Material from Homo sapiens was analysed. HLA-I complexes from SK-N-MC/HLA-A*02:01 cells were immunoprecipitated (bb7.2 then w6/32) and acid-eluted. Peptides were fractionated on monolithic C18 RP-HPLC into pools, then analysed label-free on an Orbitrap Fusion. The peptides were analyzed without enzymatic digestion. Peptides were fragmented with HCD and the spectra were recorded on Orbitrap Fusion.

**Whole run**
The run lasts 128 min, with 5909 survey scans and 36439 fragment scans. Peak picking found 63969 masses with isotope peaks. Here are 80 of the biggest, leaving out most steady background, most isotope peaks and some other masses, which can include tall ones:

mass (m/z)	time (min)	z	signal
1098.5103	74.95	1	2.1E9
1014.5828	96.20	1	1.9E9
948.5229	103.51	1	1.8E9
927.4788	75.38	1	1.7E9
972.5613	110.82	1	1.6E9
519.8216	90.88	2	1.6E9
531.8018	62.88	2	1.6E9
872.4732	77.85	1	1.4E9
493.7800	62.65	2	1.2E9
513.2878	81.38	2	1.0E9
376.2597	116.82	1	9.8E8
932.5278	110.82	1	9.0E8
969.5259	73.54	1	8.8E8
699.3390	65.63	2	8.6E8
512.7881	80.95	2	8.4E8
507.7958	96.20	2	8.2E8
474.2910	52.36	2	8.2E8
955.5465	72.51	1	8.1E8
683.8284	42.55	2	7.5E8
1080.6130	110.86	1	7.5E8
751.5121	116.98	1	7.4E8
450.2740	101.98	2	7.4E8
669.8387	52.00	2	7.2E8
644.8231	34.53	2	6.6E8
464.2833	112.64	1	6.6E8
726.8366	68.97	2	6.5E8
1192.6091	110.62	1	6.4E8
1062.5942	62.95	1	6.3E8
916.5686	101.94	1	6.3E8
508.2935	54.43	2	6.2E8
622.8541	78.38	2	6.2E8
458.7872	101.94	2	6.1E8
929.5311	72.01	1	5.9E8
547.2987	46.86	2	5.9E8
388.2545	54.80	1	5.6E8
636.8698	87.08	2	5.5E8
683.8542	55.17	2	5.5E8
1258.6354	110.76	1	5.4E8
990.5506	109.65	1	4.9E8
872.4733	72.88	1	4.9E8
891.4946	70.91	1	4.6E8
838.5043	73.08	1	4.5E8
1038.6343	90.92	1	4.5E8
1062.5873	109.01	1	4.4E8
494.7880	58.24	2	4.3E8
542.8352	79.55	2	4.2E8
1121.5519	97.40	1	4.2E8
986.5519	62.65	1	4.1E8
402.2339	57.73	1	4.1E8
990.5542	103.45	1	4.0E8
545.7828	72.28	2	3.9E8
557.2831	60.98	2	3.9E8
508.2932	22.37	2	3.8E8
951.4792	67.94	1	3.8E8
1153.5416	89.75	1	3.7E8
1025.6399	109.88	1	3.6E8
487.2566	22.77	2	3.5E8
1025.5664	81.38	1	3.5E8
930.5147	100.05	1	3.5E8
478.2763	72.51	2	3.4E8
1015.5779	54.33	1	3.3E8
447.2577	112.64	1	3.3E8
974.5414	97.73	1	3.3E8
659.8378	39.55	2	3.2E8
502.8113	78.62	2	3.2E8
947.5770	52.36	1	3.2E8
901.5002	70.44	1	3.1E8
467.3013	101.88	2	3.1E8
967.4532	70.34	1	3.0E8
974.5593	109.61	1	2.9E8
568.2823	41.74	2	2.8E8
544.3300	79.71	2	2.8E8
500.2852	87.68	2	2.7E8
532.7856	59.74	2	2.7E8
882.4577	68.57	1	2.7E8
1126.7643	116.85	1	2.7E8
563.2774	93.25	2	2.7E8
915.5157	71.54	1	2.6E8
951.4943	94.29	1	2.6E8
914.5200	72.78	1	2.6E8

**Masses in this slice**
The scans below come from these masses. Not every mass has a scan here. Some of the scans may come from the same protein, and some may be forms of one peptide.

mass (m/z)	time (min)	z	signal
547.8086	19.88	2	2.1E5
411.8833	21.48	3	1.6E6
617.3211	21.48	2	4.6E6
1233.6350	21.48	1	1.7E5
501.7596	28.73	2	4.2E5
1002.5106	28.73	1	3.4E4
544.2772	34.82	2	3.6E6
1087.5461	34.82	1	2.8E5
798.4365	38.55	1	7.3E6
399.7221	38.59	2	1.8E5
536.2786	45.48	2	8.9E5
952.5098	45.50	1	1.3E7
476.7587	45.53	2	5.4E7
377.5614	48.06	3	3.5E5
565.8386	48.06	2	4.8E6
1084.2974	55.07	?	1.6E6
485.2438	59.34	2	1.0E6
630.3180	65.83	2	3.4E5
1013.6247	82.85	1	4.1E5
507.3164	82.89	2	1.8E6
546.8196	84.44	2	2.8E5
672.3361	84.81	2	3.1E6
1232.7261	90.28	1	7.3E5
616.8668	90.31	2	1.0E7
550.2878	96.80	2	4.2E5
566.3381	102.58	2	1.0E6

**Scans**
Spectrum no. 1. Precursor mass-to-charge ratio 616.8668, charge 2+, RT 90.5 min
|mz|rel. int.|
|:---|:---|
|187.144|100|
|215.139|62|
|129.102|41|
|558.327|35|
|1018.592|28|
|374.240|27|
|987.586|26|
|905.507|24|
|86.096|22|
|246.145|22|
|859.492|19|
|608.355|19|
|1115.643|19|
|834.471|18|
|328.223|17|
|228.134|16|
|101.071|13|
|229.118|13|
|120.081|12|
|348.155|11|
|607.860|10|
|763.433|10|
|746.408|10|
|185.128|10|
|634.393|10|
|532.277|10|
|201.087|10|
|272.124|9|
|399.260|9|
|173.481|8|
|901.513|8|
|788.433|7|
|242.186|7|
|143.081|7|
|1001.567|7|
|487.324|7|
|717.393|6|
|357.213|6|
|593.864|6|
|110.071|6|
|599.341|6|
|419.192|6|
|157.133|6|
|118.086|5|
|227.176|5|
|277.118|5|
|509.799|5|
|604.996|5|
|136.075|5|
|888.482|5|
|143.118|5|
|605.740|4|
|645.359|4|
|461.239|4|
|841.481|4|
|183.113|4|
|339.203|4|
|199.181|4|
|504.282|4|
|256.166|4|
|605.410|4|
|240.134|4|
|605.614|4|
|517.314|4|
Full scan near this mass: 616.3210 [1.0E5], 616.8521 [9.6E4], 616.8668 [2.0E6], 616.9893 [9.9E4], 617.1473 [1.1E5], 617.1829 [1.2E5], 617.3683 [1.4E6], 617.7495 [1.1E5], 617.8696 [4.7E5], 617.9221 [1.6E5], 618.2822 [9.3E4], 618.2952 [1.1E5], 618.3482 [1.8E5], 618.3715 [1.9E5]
Peak annotations: y1 +V (118.086), y2 +Q (246.145), y3 +K (374.240), y4 +L (487.324), y5 +F (634.393), y6 +E (763.433), y7 +A (834.471), y8 +A (905.507), y9 +L (1018.592), y9++ (509.799), b2 +TL (215.139), b3 +L (328.223), b4 +A (399.260), b6 +AE (599.341), b7 +F (746.408), b8 +L (859.492), b9 +K (987.586), b10 +Q (1115.643), b10++ (558.327), y2-H2O (228.134), y2-NH3 (229.118), y3-NH3 (357.213), y8-NH3 (888.482), y9-NH3 (1001.567), b8-H2O (841.481), a2 (187.144), precursor-H2O++ (607.860), precursor-NH3++ (608.355), int AA (143.081), int LA-CO (157.133), int LA (185.128), int LL-CO (199.181), int AE (201.087), int LL (227.176), int LK (242.186), int LAA (256.166), int AAE (272.124), int EF (277.118), int AEF (348.155), int AAEF (419.192), int AEFL (461.239), int FLKQ (517.314), imm. L/I (86.096), imm. Q (101.071), imm. F (120.081)
Proposed sequence: TLLAAEFLKQV
Estimated confidence: high, 99%
Source protein: T-complex protein 1 subunit eta (CCT7, Q99832)

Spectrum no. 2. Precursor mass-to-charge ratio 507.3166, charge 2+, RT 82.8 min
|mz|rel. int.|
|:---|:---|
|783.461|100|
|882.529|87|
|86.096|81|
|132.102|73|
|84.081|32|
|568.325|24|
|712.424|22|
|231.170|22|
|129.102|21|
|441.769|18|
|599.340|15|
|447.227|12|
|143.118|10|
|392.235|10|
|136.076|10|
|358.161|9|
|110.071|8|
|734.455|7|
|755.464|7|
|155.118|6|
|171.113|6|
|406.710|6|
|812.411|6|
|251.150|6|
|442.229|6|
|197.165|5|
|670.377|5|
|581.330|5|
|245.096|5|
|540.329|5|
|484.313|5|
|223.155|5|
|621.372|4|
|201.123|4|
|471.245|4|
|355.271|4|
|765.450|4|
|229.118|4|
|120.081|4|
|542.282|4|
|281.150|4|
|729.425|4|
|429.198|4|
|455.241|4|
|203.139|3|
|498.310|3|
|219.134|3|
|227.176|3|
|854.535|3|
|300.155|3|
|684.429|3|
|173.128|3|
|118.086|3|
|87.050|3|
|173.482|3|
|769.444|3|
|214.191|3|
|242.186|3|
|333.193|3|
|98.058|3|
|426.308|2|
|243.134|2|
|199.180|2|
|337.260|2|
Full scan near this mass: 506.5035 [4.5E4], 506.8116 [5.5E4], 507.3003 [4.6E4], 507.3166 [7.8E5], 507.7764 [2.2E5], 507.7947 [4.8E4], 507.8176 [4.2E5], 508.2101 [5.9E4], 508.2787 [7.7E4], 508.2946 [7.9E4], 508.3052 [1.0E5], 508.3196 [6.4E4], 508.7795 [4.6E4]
Peak annotations: y1 +L (132.102), y2 +V (231.170), b2 +KL (242.186), b3 +L (355.271), b4 +E (484.313), b5 +D (599.340), b6 +I (712.424), b7 +A (783.461), b7++ (392.235), b8 +V (882.529), b8++ (441.769), b3-H2O (337.260), b5-H2O (581.330), b7-H2O (765.450), a2 (214.191), a6 (684.429), a7 (755.464), a8 (854.535), precursor-H2O++ (498.310), int AV-CO (143.118), int AV (171.113), int LL-CO (199.180), int DI-CO (201.123), int LL (227.176), int DI (229.118), int LE (243.134), int DIA (300.155), int LED (358.161), int EDIA (429.198), int LLED (471.245), imm. K-NH3 (84.081), imm. L/I (86.096)
Proposed sequence: KLLEDIAVL
Estimated confidence: high, 99%
Source protein: Inositol 1,4,5-triphosphate receptor associated 1 (IRAG1, Q9Y6F6)

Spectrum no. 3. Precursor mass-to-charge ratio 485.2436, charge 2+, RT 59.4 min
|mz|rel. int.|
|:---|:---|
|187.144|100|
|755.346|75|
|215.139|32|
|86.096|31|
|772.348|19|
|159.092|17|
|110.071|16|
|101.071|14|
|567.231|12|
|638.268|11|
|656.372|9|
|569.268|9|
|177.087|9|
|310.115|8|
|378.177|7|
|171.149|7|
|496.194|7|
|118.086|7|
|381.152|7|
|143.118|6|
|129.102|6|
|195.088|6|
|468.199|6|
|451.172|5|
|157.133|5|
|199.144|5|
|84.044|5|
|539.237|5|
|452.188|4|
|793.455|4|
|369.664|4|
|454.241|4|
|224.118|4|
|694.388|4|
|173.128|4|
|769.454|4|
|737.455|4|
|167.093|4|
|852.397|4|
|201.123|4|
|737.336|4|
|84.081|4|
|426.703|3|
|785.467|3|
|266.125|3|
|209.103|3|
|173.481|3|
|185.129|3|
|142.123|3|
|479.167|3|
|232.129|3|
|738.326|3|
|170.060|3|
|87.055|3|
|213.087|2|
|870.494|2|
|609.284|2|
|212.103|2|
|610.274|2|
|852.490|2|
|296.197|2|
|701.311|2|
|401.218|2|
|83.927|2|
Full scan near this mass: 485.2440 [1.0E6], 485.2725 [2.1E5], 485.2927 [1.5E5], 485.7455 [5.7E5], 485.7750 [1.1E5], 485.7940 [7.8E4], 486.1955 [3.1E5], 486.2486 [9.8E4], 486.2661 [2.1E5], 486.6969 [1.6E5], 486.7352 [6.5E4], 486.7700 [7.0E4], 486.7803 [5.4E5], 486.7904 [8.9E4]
Peak annotations: y1 +V (118.086), y5 (454.241), y6 +D (569.268), y7 +W (755.346), y7++ (378.177), b2 +TL (215.139), b3 +W (401.218), b8 (852.397), b8++ (426.703), y7-H2O (737.336), a2 (187.144), int GH-CO (167.093), int GH (195.088), int HA (209.103), int GHA (266.125), int DGH (310.115), int DGHA (381.152), int WDGH (496.194), imm. L/I (86.096), imm. H (110.071), imm. W (159.092)
Proposed sequence: TLWDGHAAV
Estimated confidence: high, 99%
Source protein: DGAT1/2-independent enzyme synthesizing storage lipids (TMEM68, Q96MH6)

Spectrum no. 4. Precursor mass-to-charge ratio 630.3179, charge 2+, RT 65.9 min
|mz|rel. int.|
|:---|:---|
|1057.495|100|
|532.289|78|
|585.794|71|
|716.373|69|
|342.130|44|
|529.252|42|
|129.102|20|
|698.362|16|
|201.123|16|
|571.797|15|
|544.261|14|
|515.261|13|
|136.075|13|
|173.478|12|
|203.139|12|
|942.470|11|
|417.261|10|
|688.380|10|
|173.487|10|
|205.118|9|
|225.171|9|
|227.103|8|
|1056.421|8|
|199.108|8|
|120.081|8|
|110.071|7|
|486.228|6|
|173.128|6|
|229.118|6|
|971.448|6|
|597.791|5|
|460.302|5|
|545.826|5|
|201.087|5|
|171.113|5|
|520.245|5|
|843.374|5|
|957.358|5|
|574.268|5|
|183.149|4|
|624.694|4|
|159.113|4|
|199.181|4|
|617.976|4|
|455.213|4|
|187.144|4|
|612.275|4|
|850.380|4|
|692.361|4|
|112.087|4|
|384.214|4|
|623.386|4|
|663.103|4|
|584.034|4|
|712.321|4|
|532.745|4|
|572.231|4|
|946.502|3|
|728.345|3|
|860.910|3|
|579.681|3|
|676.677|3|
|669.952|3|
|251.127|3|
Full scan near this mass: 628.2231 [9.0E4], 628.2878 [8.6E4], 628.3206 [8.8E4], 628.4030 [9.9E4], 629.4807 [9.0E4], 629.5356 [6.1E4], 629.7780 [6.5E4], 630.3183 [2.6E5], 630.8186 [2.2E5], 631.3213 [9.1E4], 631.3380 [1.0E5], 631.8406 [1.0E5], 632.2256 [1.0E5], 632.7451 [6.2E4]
Peak annotations: y2 +IA (203.139), y5 +PED (544.261), y7 +PS (728.345), y8 +D (843.374), b3 +RIF (417.261), b4 +D (532.289), b6 +PS (716.373), b8 +PE (942.470), b9 +D (1057.495), b9++ (529.252), b10++ +I (585.794), b4-NH3 (515.261), b6-H2O (698.362), b9-H2O++ (520.245), a6 (688.380), int PE-CO (199.108), int DI-CO (201.123), int PE (227.103), int DI (229.118), int PED (342.130), int PEDI (455.213), imm. R-NH3 (112.087), imm. F (120.081)
Proposed sequence: RIFDPSPEDIA
Estimated confidence: high, 99%
Source protein: GTP-binding protein 8 (GTPBP8, Q8N3Z3)

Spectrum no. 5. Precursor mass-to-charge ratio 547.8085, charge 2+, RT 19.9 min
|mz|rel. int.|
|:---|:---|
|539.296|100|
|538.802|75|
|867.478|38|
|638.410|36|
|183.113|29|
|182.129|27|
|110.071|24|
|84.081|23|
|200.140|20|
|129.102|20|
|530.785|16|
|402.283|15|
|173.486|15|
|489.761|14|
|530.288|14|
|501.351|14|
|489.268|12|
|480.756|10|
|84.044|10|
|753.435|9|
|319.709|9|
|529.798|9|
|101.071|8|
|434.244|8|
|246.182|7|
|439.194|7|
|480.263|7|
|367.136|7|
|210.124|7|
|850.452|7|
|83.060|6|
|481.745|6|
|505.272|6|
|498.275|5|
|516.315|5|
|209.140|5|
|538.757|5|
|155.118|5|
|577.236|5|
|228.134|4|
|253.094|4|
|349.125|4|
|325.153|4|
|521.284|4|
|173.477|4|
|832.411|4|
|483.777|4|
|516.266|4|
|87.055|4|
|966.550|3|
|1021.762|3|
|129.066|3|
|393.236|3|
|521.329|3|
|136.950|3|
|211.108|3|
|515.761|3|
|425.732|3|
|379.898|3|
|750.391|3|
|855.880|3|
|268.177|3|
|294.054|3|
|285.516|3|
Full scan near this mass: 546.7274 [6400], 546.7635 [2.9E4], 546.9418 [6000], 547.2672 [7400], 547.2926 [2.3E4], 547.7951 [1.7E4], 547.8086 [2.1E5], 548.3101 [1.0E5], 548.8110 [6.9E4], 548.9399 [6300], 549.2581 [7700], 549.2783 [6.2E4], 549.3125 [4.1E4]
Peak annotations: y2 +KV (246.182), y3 +R (402.283), y4 +V (501.351), y5 +H (638.410), y5++ (319.709), y6 +D (753.435), y7 +N (867.478), y7++ (434.244), y8 +V (966.550), y8++ (483.777), b2 +QV (228.134), b8++ (489.268), y7-NH3 (850.452), y7-NH3++ (425.732), b2-H2O (210.124), b2-NH3 (211.108), b3-NH3 (325.153), b4-H2O (439.194), b5-NH3 (577.236), b7-NH3 (832.411), b8-H2O++ (480.263), b8-NH3++ (480.756), a1 (101.071), a2 (200.140), precursor-H2O++ (538.802), precursor-NH3++ (539.296), int DH (253.094), int NDH (367.136), int HVR (393.236), int HVRK (521.329), imm. Q-NH3 (84.044), imm. K-NH3 (84.081), imm. N (87.055), imm. H (110.071)
Proposed sequence: QVNDHVRKV
Estimated confidence: high, 99%
Source protein: Nebulin (NEB, P20929)

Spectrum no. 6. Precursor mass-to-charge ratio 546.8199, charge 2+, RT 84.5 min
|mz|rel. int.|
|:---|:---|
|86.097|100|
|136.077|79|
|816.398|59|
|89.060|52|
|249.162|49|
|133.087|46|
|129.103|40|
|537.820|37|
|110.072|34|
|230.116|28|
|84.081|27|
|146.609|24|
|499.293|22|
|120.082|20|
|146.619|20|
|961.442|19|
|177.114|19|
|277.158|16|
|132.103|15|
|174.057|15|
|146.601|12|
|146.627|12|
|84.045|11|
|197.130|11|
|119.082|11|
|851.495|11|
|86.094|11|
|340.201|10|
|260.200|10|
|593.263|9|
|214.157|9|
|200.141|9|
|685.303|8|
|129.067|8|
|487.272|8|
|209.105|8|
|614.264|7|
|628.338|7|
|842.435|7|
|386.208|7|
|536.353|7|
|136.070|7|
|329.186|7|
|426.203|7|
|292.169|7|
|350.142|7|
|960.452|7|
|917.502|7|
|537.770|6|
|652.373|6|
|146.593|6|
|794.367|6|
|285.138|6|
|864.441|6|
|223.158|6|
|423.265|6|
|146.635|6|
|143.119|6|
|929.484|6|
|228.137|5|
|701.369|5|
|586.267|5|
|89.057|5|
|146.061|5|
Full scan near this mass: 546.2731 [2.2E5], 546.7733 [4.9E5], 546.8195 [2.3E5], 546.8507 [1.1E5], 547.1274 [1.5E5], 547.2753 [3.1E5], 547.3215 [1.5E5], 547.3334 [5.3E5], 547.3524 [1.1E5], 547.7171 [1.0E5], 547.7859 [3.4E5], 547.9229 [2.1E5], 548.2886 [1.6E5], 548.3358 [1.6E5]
Peak annotations: y1 +L (132.103), y2 +K (260.200), y3 +Y (423.265), y4 +L (536.353), y7 +SDI (851.495), b3 +QIS (329.186), b4-H2O (426.203), b6-H2O (652.373), a2 (214.157), precursor-H2O++ (537.820), imm. Q-NH3 (84.045), imm. K-NH3 (84.081), imm. L/I (86.097), imm. Y (136.077)
Proposed sequence: QISDILYKL
Estimated confidence: high, 99%
Source protein: Nebulin (NEB, P20929)
Probably co-isolated: YIDDVFHAL [z=2] - b2 (277.158), y3 (340.201), y4 (487.272), y6 (701.369), y7 (816.398), y8 (929.484)

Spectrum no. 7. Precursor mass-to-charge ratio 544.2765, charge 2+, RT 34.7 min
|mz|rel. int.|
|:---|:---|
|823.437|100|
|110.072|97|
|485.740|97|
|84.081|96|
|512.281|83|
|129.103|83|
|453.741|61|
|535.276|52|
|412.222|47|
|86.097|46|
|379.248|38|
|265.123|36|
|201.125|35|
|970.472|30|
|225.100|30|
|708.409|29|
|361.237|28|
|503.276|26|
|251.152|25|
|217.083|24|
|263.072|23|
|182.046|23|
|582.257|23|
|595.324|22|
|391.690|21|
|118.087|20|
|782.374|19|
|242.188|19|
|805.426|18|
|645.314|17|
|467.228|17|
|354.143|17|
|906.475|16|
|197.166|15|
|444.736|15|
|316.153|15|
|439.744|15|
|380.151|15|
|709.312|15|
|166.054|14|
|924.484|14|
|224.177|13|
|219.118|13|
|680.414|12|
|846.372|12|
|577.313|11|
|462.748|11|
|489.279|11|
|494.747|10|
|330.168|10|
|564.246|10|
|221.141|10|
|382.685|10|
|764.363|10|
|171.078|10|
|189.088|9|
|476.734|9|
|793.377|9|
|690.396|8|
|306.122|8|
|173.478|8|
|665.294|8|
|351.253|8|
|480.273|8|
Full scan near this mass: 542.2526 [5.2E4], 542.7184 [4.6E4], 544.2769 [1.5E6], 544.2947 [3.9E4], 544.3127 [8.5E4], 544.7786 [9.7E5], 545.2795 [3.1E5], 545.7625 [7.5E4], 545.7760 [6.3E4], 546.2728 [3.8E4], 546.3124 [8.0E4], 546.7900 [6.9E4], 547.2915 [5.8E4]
Peak annotations: y1 +V (118.087), y2 +M(ox) (265.123), y3 +D (380.151), y6 +SEL (709.312), y7 +H (846.372), b2 +KL (242.188), b3 +H (379.248), b5 +SE (595.324), b6 +L (708.409), b7 +D (823.437), b7++ (412.222), b8 +M(ox) (970.472), b8++ (485.740), y2-CH4SO (201.125), y3-CH4SO (316.153), y6-CH4SO (645.314), y7-CH4SO (782.374), b2-H2O (224.177), b3-H2O (361.237), b5-H2O (577.313), b6-H2O (690.396), b7-H2O (805.426), b8-CH4SO (906.475), b8-H2O++ (476.734), a3 (351.253), a6 (680.414), precursor-CH4SO++ (512.281), precursor-H2O++ (535.276), int SE-CO (189.088), int SE (217.083), int HS (225.100), int LH (251.152), int DM(ox) (263.072), int SEL (330.168), int HSE (354.143), int LHSE (467.228), imm. K-NH3 (84.081), imm. L/I (86.097), imm. H (110.072)
Proposed sequence: KLHSELDM(ox)V
Estimated confidence: high, 99%
Source protein: TOM1-like protein 1 (TOM1L1, O75674)

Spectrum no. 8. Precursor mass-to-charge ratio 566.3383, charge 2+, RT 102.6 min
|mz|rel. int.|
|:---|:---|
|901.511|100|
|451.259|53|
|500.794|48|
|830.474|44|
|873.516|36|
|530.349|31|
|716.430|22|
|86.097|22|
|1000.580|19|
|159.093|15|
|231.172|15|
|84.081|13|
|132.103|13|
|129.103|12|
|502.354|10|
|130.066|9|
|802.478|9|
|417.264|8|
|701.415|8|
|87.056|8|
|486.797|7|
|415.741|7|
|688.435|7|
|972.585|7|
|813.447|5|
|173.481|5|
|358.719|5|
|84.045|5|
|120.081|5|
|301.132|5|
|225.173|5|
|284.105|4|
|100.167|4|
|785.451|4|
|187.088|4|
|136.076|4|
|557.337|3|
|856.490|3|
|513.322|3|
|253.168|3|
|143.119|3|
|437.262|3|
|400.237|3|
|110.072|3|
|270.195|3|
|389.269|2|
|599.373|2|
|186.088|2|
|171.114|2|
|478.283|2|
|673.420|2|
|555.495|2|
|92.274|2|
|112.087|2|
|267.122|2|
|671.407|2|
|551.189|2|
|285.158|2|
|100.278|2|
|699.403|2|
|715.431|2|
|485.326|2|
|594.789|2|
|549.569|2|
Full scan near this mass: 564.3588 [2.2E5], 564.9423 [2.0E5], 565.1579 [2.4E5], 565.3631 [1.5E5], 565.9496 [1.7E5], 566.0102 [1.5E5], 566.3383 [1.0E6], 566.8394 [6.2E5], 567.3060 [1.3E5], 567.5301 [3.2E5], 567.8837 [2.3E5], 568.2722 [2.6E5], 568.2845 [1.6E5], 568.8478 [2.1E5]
Peak annotations: y1 +L (132.103), y2 +V (231.172), b2 +RL (270.195), b3 +F (417.264), b4 +L (530.349), b5 +W (716.430), b5++ (358.719), b6 +N (830.474), b6++ (415.741), b7 +A (901.511), b7++ (451.259), b8 +V (1000.580), b8++ (500.794), b2-NH3 (253.168), b3-NH3 (400.237), b4-NH3 (513.322), b5-NH3 (699.403), b6-NH3 (813.447), a3 (389.269), a4 (502.354), a5 (688.435), a6 (802.478), a7 (873.516), a8 (972.585), precursor-H2O++ (557.337), int AV-CO (143.119), int AV (171.114), int NA (186.088), int NAV (285.158), int WN (301.132), imm. L/I (86.097), imm. N (87.056), imm. R-NH3 (112.087), imm. F (120.081), imm. W (159.093)
Proposed sequence: RLFLWNAVL
Estimated confidence: high, 99%
Source protein: Peptidyl-prolyl cis-trans isomerase FKBP14 (FKBP14, Q9NWM8)

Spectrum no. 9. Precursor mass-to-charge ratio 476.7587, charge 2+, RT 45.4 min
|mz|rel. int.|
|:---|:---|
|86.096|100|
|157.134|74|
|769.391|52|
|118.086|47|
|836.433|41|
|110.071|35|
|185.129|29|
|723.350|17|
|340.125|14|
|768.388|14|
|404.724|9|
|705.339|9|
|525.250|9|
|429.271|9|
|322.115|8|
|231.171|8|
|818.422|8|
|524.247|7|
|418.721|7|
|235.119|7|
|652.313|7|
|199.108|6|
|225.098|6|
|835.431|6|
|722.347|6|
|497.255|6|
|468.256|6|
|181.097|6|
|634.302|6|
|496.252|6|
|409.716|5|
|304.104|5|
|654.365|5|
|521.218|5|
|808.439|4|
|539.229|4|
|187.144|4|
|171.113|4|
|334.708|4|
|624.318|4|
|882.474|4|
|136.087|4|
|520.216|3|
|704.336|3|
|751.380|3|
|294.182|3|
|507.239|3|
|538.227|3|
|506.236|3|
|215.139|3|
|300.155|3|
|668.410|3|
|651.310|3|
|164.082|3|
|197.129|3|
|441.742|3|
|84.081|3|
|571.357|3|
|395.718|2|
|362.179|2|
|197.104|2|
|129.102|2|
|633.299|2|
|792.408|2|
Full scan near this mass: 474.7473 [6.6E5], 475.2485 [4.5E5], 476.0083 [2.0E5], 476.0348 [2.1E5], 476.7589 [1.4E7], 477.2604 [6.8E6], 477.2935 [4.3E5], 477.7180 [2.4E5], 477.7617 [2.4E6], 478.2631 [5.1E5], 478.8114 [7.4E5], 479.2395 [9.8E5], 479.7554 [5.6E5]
Peak annotations: y1 +V (118.086), y2 +I (231.171), y4 +PT (429.271), y7 +DSH (768.388), b2 +AL (185.129), b3 +D (300.155), b5 +SH (524.247), b7 +PT (722.347), b8 +I (835.431), b5-H2O (506.236), b7-H2O (704.336), a2 (157.134), a5 (496.252), int PT-CO (171.113), int PT-H2O (181.097), int TI-CO (187.144), int SH-CO (197.104), int TI-H2O (197.129), int PT (199.108), int TI (215.139), int SH (225.098), int HP (235.119), int DSH-H2O (322.115), int DSH (340.125), imm. L/I (86.096), imm. H (110.071)
Proposed sequence: ALDSHPTIV
Estimated confidence: high, 99%
Source protein: DNA-binding protein inhibitor ID-2 (ID2, Q02363)

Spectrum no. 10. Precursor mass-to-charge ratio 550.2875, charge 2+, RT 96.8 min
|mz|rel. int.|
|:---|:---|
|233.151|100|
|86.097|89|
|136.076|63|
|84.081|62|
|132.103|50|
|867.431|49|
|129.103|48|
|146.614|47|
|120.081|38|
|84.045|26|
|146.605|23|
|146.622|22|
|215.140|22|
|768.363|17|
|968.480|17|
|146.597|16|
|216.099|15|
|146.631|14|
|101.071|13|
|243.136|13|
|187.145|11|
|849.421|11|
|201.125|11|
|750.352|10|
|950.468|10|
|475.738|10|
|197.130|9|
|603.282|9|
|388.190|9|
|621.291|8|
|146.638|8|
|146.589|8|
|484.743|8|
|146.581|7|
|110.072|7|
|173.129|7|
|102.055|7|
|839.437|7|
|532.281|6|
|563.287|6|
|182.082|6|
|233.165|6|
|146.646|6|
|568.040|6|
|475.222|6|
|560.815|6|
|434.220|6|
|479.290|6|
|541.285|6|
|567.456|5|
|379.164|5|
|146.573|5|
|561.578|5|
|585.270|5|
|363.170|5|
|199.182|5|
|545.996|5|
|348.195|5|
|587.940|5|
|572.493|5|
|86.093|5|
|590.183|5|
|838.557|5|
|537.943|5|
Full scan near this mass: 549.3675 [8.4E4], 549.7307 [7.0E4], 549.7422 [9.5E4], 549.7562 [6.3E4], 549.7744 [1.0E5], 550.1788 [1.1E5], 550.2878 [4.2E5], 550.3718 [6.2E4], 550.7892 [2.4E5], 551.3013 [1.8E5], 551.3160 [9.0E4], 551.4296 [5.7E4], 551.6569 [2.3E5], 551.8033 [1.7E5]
Peak annotations: y1 +L (132.103), y2 +T (233.151), y4 +FV (479.290), b2 +EL (243.136), b5 +YSQ (621.291), b6 +F (768.363), b7 +V (867.431), b8 +T (968.480), y7-H2O (839.437), b3-H2O (388.190), b4-H2O (475.222), b5-H2O (603.282), b6-H2O (750.352), b7-H2O (849.421), b8-H2O (950.468), a1 (102.055), a2 (215.140), precursor-H2O++ (541.285), int VT-CO (173.129), int VT (201.125), int SQ (216.099), int FVT (348.195), int SQF (363.170), int YSQ (379.164), imm. E-H2O (84.045), imm. L/I (86.097), imm. Q (101.071), imm. F (120.081), imm. Y (136.076)
Proposed sequence: ELYSQFVTL
Estimated confidence: high, 99%
Source protein: D-aminoacyl-tRNA deacylase 2 (DTD2, Q96FN9)

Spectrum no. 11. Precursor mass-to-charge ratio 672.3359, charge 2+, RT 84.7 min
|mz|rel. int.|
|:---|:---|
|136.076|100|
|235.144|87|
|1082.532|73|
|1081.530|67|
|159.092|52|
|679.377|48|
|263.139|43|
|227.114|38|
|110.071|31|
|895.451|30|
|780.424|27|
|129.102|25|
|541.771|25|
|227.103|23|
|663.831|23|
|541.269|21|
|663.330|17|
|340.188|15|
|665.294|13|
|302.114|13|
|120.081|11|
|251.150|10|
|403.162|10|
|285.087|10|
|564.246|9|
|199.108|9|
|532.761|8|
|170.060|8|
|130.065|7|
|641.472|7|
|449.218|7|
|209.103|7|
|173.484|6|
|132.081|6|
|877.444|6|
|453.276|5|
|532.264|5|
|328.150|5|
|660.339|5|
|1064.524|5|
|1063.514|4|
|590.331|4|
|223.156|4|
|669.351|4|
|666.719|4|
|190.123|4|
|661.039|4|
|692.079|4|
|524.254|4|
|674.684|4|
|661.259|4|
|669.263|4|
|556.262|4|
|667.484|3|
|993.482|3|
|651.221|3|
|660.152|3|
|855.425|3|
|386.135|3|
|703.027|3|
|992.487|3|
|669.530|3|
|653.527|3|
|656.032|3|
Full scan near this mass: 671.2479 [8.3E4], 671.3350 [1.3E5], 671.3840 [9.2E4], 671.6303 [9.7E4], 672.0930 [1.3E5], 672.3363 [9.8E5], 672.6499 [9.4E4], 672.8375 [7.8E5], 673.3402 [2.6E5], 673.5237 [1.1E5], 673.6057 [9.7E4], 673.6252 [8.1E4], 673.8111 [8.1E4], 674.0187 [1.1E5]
Peak annotations: y2 +HA (227.114), y6 (679.377), y7 +T (780.424), y8 +D (895.451), y9 +W (1081.530), y9++ (541.269), b2 +YV (263.139), b3 +W (449.218), b4 +D (564.246), b5 +T (665.294), y2-H2O (209.103), y8-H2O (877.444), y9-H2O (1063.514), y9-H2O++ (532.264), a2 (235.144), precursor-H2O++ (663.330), int TP (199.108), int LH-CO (223.156), int PE (227.103), int LH (251.150), int WD (302.114), int TPE (328.150), int PEI (340.188), int WDT (403.162), int PEILH (590.331), imm. H (110.071), imm. Y (136.076), imm. W (159.092), y9++ isotope (541.771), precursor-H2O++ isotope (663.831), y9-H2O isotope (1064.524), y9 isotope (1082.532)
Proposed sequence: YVWDTPEILHA
Estimated confidence: high, 99%
Source protein: Nebulin (NEB, P20929)

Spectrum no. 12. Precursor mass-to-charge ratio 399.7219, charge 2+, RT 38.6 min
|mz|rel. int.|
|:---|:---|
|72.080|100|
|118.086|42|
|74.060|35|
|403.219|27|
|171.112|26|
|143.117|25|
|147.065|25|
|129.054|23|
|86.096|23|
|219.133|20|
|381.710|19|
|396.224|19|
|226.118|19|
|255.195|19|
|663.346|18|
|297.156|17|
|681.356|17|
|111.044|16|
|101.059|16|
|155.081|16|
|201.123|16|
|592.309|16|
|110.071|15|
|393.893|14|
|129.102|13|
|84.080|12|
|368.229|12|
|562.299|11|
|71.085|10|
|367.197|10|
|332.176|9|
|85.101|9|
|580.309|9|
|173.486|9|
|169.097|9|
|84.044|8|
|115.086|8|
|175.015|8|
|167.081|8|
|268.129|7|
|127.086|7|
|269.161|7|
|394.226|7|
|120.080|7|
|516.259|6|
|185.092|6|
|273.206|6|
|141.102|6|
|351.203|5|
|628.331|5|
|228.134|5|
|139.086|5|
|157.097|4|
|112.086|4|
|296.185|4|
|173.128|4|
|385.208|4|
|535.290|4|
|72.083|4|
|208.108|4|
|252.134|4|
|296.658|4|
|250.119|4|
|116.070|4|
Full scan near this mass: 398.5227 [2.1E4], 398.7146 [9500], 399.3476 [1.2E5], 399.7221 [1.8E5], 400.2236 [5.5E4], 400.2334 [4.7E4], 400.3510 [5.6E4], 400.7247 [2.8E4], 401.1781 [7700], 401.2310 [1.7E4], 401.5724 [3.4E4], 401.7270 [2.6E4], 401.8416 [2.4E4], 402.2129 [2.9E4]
Peak annotations: y1 +V (118.086), y2 +T (219.133), y4 +PS (403.219), y7 +GPA (628.331), b2 +VA (171.112), b3 +G (228.134), b5 +PA (396.224), b7 +PS (580.309), b8 +T (681.356), y2-H2O (201.123), y4-H2O (385.208), b7-H2O (562.299), b8-H2O (663.346), a2 (143.117), a5 (368.229), int GP-CO (127.086), int PA-CO (141.102), int GP (155.081), int PS-CO (157.097), int PS-H2O (167.081), int PA (169.097), int PS (185.092), int AGP (226.118), int AGPA (297.156), imm. V (72.080), imm. T (74.060)
Proposed sequence: VAGPAPSTV
Estimated confidence: high, 99%
Source protein: Serine/threonine-protein kinase WNK1 (WNK1, Q9H4A3)

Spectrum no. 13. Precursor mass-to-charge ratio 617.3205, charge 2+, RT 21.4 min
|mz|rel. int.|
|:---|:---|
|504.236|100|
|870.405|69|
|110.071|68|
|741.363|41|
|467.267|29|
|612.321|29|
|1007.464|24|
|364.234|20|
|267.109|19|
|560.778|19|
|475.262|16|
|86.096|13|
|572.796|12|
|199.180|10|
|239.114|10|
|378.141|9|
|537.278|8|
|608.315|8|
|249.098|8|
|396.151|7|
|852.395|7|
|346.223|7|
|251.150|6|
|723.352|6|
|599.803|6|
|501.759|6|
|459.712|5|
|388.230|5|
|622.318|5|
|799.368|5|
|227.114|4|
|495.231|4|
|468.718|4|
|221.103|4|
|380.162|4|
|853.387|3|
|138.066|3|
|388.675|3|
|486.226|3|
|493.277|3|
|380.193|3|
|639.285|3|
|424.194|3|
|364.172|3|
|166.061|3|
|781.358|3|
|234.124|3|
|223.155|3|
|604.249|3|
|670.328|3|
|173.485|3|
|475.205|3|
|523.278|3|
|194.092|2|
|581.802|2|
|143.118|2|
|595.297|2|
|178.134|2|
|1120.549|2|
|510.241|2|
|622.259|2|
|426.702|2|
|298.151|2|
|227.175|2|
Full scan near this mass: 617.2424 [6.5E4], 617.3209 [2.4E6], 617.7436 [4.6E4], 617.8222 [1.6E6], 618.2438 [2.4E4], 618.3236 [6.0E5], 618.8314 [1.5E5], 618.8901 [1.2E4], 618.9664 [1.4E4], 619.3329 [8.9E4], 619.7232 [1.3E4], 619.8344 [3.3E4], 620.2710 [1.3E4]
Peak annotations: y4 (388.230), y5 +S (475.262), y6 +H (612.321), y7 +E (741.363), y8 +E (870.405), y9 +H (1007.464), y9++ (504.236), y10 +L (1120.549), y10++ (560.778), b2 +LL (227.175), b3 +H (364.234), b4 +E (493.277), b5 +E (622.318), b6++ +H (380.193), b8++ +SR (501.759), b9++ +A (537.278), b10++ +A (572.796), y6-NH3 (595.297), y6-NH3++ (298.151), y7-H2O (723.352), y8-H2O (852.395), y8-NH3 (853.387), y8-H2O++ (426.702), y9-H2O++ (495.231), b3-H2O (346.223), a2 (199.180), precursor-H2O++ (608.315), int LH-CO (223.155), int HE-CO (239.114), int HE-H2O (249.098), int LH (251.150), int HE (267.109), int HEE-H2O (378.141), int HEE (396.151), int EHSR (510.241), imm. L/I (86.096), imm. H (110.071)
Proposed sequence: LLHEEHSRAAA
Estimated confidence: high, 99%
Source protein: Collagen alpha-1(IV) chain (COL4A1, P02462)

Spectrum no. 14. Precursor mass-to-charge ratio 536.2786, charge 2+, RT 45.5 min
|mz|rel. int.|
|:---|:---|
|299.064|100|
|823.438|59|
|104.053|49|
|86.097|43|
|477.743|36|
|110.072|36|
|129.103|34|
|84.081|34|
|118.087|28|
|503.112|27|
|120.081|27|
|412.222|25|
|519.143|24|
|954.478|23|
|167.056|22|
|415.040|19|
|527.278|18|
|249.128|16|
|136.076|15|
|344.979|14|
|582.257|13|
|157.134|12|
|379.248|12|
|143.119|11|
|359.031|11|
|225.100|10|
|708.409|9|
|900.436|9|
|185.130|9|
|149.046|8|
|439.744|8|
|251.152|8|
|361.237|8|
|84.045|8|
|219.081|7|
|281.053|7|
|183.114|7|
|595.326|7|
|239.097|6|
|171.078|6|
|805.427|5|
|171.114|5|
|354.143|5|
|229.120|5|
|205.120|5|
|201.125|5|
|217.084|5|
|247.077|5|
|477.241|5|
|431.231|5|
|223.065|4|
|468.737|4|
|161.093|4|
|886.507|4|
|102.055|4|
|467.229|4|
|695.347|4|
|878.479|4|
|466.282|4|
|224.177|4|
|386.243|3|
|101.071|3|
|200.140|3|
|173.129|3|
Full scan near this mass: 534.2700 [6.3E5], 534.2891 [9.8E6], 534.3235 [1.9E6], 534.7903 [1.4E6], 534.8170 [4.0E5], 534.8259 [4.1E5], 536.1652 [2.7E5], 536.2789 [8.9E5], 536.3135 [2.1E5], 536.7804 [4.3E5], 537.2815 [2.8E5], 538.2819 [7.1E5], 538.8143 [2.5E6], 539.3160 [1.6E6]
Compared with scan 7, the neutral mass is about 16.00 Da lighter. The peaks in common include scan 7's b3, b5, b6, b7, b7++ and y1. Shifted by that mass, divided by the ion's charge: scan 7's b8 to 954.478, b8++ to 477.743, y2 to 249.128.
Peak annotations: y1 +V (118.087), y2 +M (249.128), y4 +LD (477.241), b3 +KLH (379.248), b4 +S (466.282), b5 +E (595.326), b6 +L (708.409), b7 +D (823.438), b7++ (412.222), b8 +M (954.478), b8++ (477.743), b2-H2O (224.177), b3-H2O (361.237), b7-H2O (805.427), b8-H2O++ (468.737), precursor-H2O++ (527.278), int LD-CO (201.125), int SE (217.084), int DM-CO (219.081), int HS (225.100), int LD (229.120), int DM (247.077), int LH (251.152), int HSE (354.143), int LHSE (467.229), imm. E-H2O (84.045), imm. K-NH3 (84.081), imm. L/I (86.097), imm. E (102.055), imm. M (104.053), imm. H (110.072)
Proposed sequence: KLHSELDMV
Estimated confidence: high, 99%
Source protein: TOM1-like protein 1 (TOM1L1, O75674)

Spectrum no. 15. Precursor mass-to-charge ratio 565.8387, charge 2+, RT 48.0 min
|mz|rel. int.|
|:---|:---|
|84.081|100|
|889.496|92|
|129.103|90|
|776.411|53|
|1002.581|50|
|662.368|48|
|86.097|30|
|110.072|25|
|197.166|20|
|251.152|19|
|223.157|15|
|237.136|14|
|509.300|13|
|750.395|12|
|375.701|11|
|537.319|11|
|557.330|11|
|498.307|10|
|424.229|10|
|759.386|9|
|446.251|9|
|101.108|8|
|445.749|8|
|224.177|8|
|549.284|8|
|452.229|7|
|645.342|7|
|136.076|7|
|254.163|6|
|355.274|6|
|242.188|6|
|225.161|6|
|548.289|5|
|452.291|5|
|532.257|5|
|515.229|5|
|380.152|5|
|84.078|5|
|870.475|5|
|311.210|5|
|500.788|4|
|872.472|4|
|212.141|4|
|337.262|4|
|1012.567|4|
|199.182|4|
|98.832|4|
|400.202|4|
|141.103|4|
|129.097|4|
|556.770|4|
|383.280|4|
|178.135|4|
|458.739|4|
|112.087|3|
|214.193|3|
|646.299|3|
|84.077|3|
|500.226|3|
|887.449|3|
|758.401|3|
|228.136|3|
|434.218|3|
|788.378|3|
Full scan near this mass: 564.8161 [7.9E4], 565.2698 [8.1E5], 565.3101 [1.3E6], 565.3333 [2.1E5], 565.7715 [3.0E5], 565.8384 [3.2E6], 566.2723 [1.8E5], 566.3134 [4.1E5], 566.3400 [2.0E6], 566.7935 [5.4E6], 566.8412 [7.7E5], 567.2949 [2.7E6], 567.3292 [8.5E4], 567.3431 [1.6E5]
Peak annotations: y5 (662.368), y6 +N (776.411), y7 +L (889.496), y8 +L (1002.581), b2 +KL (242.188), b3 +L (355.274), y2-H2O (228.136), y4-NH3 (548.289), y5-NH3 (645.342), y6-NH3 (759.386), y7-NH3 (872.472), b2-H2O (224.177), b2-NH3 (225.161), b3-H2O (337.262), b4-NH3 (452.291), a1 (101.108), a2 (214.193), precursor-NH3++ (557.330), int PR (254.163), int RYN (434.218), imm. K-NH3 (84.081), imm. L/I (86.097), imm. R-NH3 (112.087), imm. Y (136.076)
Proposed sequence: KLLNPRYNL
Estimated confidence: high, 99%
Source protein: TOM1-like protein 1 (TOM1L1, O75674)

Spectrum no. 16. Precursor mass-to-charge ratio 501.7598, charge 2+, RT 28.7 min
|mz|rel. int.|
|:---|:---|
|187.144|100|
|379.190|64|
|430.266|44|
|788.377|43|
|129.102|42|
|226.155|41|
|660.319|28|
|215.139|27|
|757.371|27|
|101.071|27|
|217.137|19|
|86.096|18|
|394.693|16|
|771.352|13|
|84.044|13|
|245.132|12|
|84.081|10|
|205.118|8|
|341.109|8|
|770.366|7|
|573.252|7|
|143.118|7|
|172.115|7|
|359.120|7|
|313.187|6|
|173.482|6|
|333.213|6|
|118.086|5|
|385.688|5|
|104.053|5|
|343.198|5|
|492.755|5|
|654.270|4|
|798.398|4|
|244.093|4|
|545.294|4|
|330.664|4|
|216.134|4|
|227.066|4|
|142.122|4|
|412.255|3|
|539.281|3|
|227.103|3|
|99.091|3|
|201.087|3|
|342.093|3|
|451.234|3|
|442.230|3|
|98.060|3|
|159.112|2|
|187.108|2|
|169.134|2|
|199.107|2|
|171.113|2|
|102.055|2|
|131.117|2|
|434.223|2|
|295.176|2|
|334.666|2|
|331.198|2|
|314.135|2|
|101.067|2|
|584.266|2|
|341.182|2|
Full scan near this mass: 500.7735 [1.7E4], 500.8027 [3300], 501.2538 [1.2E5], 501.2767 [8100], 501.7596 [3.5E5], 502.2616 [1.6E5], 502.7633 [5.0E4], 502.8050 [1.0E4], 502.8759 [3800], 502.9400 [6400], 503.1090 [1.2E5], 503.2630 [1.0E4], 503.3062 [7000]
Peak annotations: y1 +V (118.086), y2 +S (205.118), y3 +K (333.213), y4 +P (430.266), y5 +D (545.294), y6 +D (660.319), y6++ (330.664), y7 +Q (788.377), y7++ (394.693), y8++ +L (451.234), b2 +TL (215.139), b3 +Q (343.198), b5 +DD (573.252), b7 +PK (798.398), y2-H2O (187.108), y4-H2O (412.255), y7-H2O (770.366), y7-NH3 (771.352), y7-H2O++ (385.688), y8-H2O++ (442.230), a2 (187.144), precursor-H2O++ (492.755), int KS (216.134), int PK (226.155), int QD (244.093), int PKS-H2O (295.176), int PKS (313.187), int DPK (341.182), int QDD (359.120), imm. Q-NH3 (84.044), imm. K-NH3 (84.081), imm. L/I (86.096), imm. Q (101.071)
Proposed sequence: TLQDDPKSV
Estimated confidence: high, 99%
Source protein: Nebulin (NEB, P20929)

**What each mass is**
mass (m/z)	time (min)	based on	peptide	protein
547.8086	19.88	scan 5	QVNDHVRKV	NEB
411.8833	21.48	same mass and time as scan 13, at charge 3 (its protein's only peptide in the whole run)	LLHEEHSRAAA	COL4A1 (rests on one peptide)
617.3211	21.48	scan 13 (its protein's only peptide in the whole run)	LLHEEHSRAAA	COL4A1 (rests on one peptide)
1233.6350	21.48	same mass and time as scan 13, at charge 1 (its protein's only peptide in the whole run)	LLHEEHSRAAA	COL4A1 (rests on one peptide)
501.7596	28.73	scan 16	TLQDDPKSV	NEB
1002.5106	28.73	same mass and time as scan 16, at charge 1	TLQDDPKSV	NEB
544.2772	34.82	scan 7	KLHSELDM(ox)V	TOM1L1
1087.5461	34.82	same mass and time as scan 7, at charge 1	KLHSELDM(ox)V	TOM1L1
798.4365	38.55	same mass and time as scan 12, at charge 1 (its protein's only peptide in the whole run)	VAGPAPSTV	WNK1 (rests on one peptide)
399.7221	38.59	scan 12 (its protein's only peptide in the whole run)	VAGPAPSTV	WNK1 (rests on one peptide)
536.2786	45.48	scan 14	KLHSELDMV	TOM1L1
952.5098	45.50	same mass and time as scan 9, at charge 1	ALDSHPTIV	ID2
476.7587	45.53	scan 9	ALDSHPTIV	ID2
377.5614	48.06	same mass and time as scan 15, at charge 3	KLLNPRYNL	TOM1L1
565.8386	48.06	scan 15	KLLNPRYNL	TOM1L1
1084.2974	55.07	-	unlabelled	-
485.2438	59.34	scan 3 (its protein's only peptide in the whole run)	TLWDGHAAV	TMEM68 (rests on one peptide)
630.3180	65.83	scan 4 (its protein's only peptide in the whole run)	RIFDPSPEDIA	GTPBP8 (rests on one peptide)
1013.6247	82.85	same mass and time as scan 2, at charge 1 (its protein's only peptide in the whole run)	KLLEDIAVL	IRAG1 (rests on one peptide)
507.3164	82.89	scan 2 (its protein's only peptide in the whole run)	KLLEDIAVL	IRAG1 (rests on one peptide)
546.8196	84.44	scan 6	QISDILYKL	NEB
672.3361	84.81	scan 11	YVWDTPEILHA	NEB
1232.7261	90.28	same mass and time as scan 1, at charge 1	TLLAAEFLKQV	CCT7
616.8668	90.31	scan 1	TLLAAEFLKQV	CCT7
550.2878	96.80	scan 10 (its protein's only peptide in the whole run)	ELYSQFVTL	DTD2 (rests on one peptide)
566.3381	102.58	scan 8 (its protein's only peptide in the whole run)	RLFLWNAVL	FKBP14 (rests on one peptide)

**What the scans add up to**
- Scans 5, 6, 11 and 16: 4 peptides of Nebulin (NEB, P20929). These scans cover residues 4268-4276, 6528-6536, 6558-6568 and 7171-7179 of its 8525 residues.
- Scans 7, 14 and 15: 2 peptides of TOM1-like protein 1 (TOM1L1, O75674). These scans cover residues 103-111 and 204-212 of its 476 residues.